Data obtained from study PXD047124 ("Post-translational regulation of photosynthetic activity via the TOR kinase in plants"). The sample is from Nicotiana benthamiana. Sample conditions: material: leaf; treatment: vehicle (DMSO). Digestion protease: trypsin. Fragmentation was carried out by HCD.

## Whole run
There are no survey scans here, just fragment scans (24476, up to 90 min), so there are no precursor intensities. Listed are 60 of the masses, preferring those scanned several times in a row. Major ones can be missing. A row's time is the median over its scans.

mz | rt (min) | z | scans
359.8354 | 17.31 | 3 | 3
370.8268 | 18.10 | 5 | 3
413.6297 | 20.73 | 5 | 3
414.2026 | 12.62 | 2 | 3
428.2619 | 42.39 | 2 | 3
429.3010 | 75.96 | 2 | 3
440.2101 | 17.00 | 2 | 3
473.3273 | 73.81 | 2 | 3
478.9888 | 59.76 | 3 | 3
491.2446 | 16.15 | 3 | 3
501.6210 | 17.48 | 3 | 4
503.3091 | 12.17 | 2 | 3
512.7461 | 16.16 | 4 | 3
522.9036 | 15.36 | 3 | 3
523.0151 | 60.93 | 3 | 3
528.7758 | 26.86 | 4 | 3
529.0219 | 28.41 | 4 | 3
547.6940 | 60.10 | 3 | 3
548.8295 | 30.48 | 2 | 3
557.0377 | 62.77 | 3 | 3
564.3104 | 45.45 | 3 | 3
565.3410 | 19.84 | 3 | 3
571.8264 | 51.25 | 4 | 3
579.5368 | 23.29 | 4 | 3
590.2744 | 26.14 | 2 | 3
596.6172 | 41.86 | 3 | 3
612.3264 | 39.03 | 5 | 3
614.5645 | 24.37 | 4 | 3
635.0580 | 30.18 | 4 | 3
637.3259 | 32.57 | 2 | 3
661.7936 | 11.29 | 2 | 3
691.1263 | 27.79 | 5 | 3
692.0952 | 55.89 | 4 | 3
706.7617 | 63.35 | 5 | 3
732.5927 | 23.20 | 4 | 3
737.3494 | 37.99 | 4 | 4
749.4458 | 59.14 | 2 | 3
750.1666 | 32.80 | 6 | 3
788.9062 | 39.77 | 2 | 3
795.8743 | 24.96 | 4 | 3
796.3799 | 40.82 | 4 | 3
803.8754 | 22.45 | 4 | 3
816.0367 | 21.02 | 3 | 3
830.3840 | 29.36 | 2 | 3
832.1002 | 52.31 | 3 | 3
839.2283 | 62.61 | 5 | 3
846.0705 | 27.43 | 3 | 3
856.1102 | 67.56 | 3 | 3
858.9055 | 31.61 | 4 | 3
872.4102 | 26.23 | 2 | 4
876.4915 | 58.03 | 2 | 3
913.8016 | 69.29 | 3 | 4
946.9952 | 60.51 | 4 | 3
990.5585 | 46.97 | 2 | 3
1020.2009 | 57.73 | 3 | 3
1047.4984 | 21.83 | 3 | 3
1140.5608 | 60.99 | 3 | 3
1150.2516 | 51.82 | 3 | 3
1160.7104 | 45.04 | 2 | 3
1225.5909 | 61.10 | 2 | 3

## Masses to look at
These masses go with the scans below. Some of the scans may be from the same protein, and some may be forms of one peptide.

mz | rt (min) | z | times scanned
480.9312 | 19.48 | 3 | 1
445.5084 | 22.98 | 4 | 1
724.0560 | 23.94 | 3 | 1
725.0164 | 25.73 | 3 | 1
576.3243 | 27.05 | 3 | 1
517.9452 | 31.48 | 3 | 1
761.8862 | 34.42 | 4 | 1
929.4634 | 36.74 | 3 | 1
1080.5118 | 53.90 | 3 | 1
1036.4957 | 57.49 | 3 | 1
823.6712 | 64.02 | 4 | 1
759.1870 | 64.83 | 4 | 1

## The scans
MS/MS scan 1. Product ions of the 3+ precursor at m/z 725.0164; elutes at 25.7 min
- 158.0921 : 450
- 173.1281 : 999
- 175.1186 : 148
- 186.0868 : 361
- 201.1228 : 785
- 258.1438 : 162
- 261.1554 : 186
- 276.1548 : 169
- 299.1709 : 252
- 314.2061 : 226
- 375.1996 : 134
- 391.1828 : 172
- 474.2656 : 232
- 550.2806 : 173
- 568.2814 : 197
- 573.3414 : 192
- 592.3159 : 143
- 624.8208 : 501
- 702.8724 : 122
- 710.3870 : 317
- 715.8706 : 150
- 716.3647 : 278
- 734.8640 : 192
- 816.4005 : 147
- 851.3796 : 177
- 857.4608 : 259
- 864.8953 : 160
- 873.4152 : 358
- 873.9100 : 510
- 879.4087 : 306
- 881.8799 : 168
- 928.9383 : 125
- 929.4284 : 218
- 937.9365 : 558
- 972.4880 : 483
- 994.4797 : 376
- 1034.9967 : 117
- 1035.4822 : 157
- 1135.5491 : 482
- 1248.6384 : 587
Sequence: NALENYAYNMRNTVKDEK
Confidence: fairly high
Alternatives: none close
Ions assigned: 158.09 = a2, 186.09 = b2, 258.14 = y2-H2O, 276.15 = y2, 299.17 = b3, 391.18 = y3, 734.86 = y12^2+, 816.40 = y13^2+, 864.90 = y14-NH3^2+, 873.42 = y14^2+, 873.91 = y14^2+ isotope, 928.94 = y15-H2O^2+, 929.43 = y15-NH3^2+, 937.94 = y15^2+, 994.48 = y16^2+
Further peaks fit a co-eluting peptide: TVLYDFHVVNGGK [z=2] - 201.12 = b2, 261.16 = y3, 314.21 = b3, 375.20 = y4, 474.27 = y5, 857.46 = y8, 972.49 = y9, 1135.55 = y10, 1248.64 = y11

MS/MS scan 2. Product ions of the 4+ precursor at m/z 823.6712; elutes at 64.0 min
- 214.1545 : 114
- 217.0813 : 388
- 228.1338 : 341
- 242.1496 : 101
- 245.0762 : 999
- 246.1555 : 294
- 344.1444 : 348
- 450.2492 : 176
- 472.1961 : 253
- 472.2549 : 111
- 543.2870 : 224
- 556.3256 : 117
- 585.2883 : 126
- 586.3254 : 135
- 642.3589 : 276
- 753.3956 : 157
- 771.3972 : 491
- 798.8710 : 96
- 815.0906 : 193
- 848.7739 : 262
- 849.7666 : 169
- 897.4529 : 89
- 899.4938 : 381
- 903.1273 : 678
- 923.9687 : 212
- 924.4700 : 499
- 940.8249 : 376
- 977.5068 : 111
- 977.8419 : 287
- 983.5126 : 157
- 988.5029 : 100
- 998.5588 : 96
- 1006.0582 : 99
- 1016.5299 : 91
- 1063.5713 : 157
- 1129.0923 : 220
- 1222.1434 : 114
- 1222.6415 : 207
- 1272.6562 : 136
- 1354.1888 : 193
Sequence: DEVQIYTWMDATLRELTDLVKEVAPEAR
Confidence: high
Alternatives: none close
Ions assigned: 214.15 = internal-QI-CO, 217.08 = a2, 228.13 = internal-VQ, 242.15 = internal-QI, 245.08 = b2, 246.16 = y2, 344.14 = b3, 450.25 = y8^2+, 472.25 = y4, 543.29 = y5, 556.33 = y10^2+, 585.29 = b5, 642.36 = y6, 771.40 = y7, 815.09 = y21^3+, 848.77 = y22^3+, 899.49 = y8, 903.13 = y23^3+, 983.51 = y25^3+, 998.56 = y9, 1006.06 = y18^2+, 1016.53 = y26^3+, 1063.57 = y19^2+, 1129.09 = y20^2+, 1222.14 = y21^2+, 1222.64 = y21^2+ isotope, 1272.66 = y22^2+, 1354.19 = y23^2+

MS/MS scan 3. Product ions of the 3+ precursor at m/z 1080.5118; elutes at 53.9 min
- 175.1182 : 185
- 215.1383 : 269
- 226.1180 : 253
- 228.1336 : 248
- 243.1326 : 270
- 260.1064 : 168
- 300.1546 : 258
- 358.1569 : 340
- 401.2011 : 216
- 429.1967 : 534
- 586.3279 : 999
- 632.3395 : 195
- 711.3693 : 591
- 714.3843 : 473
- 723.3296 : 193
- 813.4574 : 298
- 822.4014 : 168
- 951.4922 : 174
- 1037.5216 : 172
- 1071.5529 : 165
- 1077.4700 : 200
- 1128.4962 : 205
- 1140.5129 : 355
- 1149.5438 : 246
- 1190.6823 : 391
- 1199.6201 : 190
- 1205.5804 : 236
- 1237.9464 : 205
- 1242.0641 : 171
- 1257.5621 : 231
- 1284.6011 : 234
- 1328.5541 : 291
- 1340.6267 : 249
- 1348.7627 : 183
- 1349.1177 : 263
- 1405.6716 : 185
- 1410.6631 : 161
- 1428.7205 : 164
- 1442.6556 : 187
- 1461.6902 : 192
Sequence: IEDAIESAIQWLDANQLAESDEFEDKMK isolated at M+1
Confidence: fairly high
Alternatives: none close
Ions assigned: 215.14 = a2, 243.13 = b2, 300.15 = internal-DAI, 358.16 = b3, 401.20 = a4, 429.20 = b4, 1128.50 = y9, 1140.51 = y19-NH3^2+, 1205.58 = y20^2+, 1284.60 = y22^2+, 1328.55 = y11, 1340.63 = y23-NH3^2+, 1349.12 = y23^2+, 1405.67 = y24^2+

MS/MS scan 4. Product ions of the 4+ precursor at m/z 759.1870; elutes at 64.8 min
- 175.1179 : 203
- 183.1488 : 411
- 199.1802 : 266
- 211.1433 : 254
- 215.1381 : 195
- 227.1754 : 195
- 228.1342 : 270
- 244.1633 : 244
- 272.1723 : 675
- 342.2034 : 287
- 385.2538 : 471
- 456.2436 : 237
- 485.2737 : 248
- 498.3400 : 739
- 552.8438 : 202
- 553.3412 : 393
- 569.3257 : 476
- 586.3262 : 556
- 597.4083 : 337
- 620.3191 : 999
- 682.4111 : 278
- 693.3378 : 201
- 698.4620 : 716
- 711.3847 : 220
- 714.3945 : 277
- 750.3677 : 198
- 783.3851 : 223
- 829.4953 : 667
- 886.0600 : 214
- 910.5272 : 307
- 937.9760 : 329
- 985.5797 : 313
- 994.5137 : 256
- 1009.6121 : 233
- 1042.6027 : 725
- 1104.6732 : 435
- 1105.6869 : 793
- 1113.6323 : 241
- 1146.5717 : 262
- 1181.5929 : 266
Sequence: VQDLLLLDVTPLSLGLETAGGVMTVLIPR
Confidence: high
Alternatives: none close
Ions assigned: 175.12 = y1, 183.15 = internal-PL-CO, 199.18 = internal-LL-CO, 211.14 = internal-PL, 227.18 = internal-LL, 228.13 = b2, 272.17 = y2, 342.20 = internal-DLL, 385.25 = y3, 456.24 = b4, 498.34 = y4, 569.33 = b5, 597.41 = y5, 682.41 = b6, 698.46 = y6, 829.50 = y7, 910.53 = b8, 985.58 = y9, 1042.60 = y10, 1113.63 = y11

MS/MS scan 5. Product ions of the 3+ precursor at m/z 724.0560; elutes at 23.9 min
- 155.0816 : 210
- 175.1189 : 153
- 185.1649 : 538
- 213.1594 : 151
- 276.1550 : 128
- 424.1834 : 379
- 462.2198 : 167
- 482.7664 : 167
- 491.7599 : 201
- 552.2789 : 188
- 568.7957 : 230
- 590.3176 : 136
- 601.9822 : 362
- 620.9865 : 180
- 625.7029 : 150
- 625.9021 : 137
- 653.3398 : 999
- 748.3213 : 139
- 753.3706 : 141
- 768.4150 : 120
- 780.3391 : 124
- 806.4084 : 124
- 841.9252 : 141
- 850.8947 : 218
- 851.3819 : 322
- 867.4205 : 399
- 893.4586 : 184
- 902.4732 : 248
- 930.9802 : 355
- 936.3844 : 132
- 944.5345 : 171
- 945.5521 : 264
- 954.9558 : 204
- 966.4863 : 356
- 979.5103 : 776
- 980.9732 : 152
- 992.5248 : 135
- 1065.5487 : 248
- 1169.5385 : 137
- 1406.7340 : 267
Sequence: VIPGPGDKPMIVVNYKGEEK
Confidence: high
Alternatives: none close
Ions assigned: 155.08 = internal-PG, 185.16 = a2, 213.16 = b2, 276.16 = y2, 424.18 = internal-PGPGD, 462.22 = y4, 552.28 = internal-PGPGDK, 590.32 = y5, 620.99 = y17^3+, 653.34 = y18^3+, 753.37 = y6, 867.42 = y7, 893.46 = y16-H2O^2+, 902.47 = y16^2+, 930.98 = y17^2+, 966.49 = y8, 979.51 = y18^2+, 992.52 = b10, 1065.55 = y9, 1406.73 = y12

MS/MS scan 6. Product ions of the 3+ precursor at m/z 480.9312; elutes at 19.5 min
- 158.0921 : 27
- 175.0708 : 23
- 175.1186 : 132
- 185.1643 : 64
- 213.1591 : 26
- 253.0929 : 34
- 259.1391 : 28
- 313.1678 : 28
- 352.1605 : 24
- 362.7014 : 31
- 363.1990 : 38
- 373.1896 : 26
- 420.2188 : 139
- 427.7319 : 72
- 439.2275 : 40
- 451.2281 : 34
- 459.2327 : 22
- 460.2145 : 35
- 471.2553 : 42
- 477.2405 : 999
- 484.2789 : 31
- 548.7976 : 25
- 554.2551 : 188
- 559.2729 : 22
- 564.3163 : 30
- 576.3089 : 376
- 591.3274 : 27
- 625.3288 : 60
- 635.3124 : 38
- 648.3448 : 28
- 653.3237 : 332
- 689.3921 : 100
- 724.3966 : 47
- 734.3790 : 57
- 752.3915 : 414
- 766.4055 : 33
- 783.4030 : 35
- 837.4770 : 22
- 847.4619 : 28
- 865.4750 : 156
Sequence: STIHDVVLVGGSTR
Confidence: high
Alternatives: none close
Ions assigned: 158.09 = y1-NH3, 175.12 = y1, 185.16 = internal-VL-CO, 213.16 = internal-VL, 253.09 = internal-HD, 259.14 = y2-NH3, 352.16 = internal-HDV, 363.20 = y3, 420.22 = y4, 439.23 = b4, 451.23 = internal-HDVV, 459.23 = y5-H2O, 460.21 = y5-NH3, 477.24 = y5, 554.26 = b5, 576.31 = y6, 625.33 = a6, 635.31 = b6-H2O, 653.32 = b6, 689.39 = y7, 724.40 = a7, 734.38 = b7-H2O, 752.39 = b7, 837.48 = a8, 847.46 = b8-H2O, 865.48 = b8

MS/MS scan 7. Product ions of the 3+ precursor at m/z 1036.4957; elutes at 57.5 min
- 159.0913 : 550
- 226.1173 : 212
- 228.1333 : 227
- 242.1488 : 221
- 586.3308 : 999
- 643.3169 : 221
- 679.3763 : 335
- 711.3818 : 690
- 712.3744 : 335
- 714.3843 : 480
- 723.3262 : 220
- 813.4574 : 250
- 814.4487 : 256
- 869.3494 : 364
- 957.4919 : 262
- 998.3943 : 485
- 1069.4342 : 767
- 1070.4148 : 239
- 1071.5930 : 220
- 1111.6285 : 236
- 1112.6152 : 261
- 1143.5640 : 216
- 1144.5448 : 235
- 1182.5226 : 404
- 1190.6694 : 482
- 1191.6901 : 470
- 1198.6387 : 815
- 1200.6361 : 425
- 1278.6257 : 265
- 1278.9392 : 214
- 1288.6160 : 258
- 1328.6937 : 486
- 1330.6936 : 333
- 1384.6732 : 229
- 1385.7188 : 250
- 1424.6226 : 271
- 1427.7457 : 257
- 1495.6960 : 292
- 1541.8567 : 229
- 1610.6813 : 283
Sequence: KIEDAIESAIQWLDANQLAESDEFEDK
Confidence: fairly high
Alternatives: none close
Ions assigned: 159.09 = immonium W, 869.35 = y7, 957.49 = b9, 998.39 = y8, 1069.43 = y9, 1182.52 = y10, 1198.64 = b11, 1424.62 = y12, 1610.68 = y14

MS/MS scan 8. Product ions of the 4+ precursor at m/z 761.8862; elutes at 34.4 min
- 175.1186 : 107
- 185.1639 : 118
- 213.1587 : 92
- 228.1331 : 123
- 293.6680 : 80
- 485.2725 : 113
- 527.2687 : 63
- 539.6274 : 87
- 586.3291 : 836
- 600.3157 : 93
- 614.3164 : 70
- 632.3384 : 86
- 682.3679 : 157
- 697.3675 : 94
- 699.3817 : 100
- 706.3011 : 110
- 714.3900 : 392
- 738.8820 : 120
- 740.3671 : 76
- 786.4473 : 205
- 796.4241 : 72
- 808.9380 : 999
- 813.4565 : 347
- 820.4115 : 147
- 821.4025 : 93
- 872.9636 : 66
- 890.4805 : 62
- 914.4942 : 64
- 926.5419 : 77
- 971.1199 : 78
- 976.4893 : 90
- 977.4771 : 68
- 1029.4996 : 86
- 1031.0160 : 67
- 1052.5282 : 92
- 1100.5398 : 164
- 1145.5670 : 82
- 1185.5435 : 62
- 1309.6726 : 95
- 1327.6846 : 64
Sequence: KEQVFSTYSDNQPGVLIQVYEGERTR isolated at M+1
Confidence: fairly high
Alternatives: none close
Ions assigned: 175.12 = y1, 485.27 = b4, 539.63 = y14^3+, 600.32 = y5-H2O, 632.34 = b5, 682.37 = y11^2+, 808.94 = y14^2+, 820.41 = b7, 872.96 = y15^2+, 1031.02 = y18^2+, 1185.54 = b10

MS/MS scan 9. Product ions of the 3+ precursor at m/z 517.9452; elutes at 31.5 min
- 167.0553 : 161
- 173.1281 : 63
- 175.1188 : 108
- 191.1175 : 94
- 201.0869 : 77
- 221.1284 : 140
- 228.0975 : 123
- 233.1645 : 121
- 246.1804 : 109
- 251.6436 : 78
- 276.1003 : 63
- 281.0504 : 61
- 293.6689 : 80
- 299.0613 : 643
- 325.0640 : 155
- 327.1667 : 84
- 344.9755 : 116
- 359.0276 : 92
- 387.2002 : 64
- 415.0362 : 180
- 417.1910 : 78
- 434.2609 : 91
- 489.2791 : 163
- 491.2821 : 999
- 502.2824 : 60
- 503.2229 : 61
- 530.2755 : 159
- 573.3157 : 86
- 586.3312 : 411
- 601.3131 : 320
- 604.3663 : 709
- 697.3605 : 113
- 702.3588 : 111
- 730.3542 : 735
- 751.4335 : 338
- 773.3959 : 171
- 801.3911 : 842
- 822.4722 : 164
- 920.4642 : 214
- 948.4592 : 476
Sequence: MREIAEAFLGSTVK
Confidence: high
Alternatives: none close
Ions assigned: 201.09 = internal-AE, 246.18 = y2, 417.19 = b3, 434.26 = y4, 491.28 = y5, 502.28 = a4, 530.28 = b4, 573.32 = a5, 601.31 = b5, 604.37 = y6, 702.36 = a6, 730.35 = b6, 751.43 = y7, 773.40 = a7, 801.39 = b7, 822.47 = y8, 920.46 = a8, 948.46 = b8

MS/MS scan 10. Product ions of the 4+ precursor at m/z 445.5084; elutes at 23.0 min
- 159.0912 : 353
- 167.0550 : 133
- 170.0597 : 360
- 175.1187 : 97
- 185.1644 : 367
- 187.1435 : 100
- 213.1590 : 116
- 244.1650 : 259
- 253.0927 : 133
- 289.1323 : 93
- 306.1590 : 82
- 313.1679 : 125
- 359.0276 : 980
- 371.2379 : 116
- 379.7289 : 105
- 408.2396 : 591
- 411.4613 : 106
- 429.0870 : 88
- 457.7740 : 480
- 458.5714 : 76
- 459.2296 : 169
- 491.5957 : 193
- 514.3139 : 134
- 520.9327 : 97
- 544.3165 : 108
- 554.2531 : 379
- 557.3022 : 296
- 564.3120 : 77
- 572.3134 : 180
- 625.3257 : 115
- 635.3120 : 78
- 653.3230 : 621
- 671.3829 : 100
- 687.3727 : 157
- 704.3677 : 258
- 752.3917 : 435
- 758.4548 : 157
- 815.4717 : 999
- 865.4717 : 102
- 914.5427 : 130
Against scan 6, this peptide measures about 338.23 Da heavier. Recurring here: that scan's b5, b6, b7 and b8. Shifted by that mass: scan 6's y4 to 758.45 (y7 here), y5 to 815.47 (y8 here), y6 to 914.54 (y9 here).
Sequence: STIHDVVLVGGSTRIPK
Confidence: fairly high
Alternatives: none close
Ions assigned: 185.16 = internal-VL-CO, 213.16 = internal-VL, 244.17 = y2, 253.09 = internal-HD, 371.24 = internal-TRI, 379.73 = y7^2+, 408.24 = y8^2+, 457.77 = y9^2+, 514.31 = y10^2+, 554.25 = b5, 625.33 = a6, 635.31 = b6-H2O, 653.32 = b6, 752.39 = b7, 758.45 = y7, 815.47 = y8, 865.47 = b8, 914.54 = y9

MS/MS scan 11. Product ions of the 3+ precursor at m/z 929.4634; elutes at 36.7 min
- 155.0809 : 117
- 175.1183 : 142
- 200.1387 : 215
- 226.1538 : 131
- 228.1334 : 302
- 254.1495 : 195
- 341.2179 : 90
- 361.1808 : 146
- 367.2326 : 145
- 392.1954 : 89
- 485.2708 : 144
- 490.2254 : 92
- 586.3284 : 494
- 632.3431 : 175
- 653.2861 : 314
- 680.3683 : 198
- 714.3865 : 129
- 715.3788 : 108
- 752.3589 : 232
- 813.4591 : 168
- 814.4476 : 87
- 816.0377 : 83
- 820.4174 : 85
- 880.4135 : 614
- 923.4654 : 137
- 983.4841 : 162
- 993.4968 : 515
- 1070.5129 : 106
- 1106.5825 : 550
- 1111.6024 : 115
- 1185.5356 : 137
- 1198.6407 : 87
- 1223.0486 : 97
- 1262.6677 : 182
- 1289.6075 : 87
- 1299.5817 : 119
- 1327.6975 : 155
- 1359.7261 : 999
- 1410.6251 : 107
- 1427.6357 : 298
Sequence: KEQVFSTYSDNQPGVLIQVYEGER
Confidence: high
Alternatives: none close
Ions assigned: 155.08 = internal-PG, 175.12 = y1, 200.14 = internal-QV-CO, 228.13 = internal-QV, 254.15 = internal-PGV, 341.22 = internal-IQV, 361.18 = y3, 367.23 = internal-PGVL, 485.27 = b4, 490.23 = y4, 632.34 = b5, 653.29 = y5, 680.37 = y12^2+, 752.36 = y6, 820.42 = b7, 880.41 = y7, 923.47 = precursor-H2O^3+, 983.48 = b8, 993.50 = y8, 1070.51 = b9, 1106.58 = y9, 1185.54 = b10, 1262.67 = y11, 1299.58 = b11, 1359.73 = y12, 1410.63 = b12-NH3, 1427.64 = b12

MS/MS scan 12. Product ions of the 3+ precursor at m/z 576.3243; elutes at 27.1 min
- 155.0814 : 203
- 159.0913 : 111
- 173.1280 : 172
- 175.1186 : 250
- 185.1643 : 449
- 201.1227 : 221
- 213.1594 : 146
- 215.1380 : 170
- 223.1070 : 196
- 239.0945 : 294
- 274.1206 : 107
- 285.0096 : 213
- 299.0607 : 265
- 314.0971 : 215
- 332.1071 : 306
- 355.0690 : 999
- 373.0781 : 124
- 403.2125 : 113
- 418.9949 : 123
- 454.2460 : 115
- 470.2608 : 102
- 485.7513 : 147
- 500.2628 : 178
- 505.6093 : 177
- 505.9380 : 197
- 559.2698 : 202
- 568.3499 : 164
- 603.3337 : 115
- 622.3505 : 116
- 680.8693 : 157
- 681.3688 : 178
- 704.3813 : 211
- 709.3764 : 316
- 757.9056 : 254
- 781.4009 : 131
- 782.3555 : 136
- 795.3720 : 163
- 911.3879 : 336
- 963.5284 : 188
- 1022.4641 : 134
Against scan 5, this peptide measures about 443.20 Da lighter. Shared peaks include scan 5's b2. Shifted by that mass, divided by the ion's charge: scan 5's y9 to 622.35 (y5 here), y12 to 963.53 (y8 here), y16^2+ to 680.87 (y12^2+ here), y17^2+ to 709.38 (y13^2+ here), y18^2+ to 757.91 (y14^2+ here).
Sequence: VIPGPGDKPMIVVNYK
Confidence: fairly high
Alternatives: none close
Ions assigned: 185.16 = a2, 213.16 = b2, 622.35 = y5, 680.87 = y12^2+, 681.37 = y12^2+ isotope, 709.38 = y13^2+, 757.91 = y14^2+, 963.53 = y8

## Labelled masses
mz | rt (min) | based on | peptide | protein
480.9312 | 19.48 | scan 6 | STIHDVVLVGGSTR | HSP70
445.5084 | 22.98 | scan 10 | STIHDVVLVGGSTRIPK | HSP70
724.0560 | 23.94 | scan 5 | VIPGPGDKPMIVVNYKGEEK | HSP70
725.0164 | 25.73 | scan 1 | NALENYAYNMRNTVKDEK | HSP70
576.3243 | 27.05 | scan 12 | VIPGPGDKPMIVVNYK | HSP70
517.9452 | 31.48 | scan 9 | MREIAEAFLGSTVK | HSP70
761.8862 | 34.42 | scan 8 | KEQVFSTYSDNQPGVLIQVYEGERTR isolated at M+1 | HSP70
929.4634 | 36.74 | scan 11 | KEQVFSTYSDNQPGVLIQVYEGER | HSP70
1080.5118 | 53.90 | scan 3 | IEDAIESAIQWLDANQLAESDEFEDKMK isolated at M+1 | HSP70
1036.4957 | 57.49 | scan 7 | KIEDAIESAIQWLDANQLAESDEFEDK | HSP70
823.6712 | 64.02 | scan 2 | DEVQIYTWMDATLRELTDLVKEVAPEAR | 18 kDa Sin3-associated polypeptide (A0A1S4CEE3)
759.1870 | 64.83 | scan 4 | VQDLLLLDVTPLSLGLETAGGVMTVLIPR | HSP70

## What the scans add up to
- Scans 1, 3, 4, 5, 6, 7, 8, 9, 10, 11 and 12: 11 peptides of HSP70 (HSP70, A0A1W5XFS7, Nicotiana benthamiana). These scans cover residues 97-116, 131-144, 335-351, 394-422, 430-455, 546-563 and 575-603 of its 649 residues.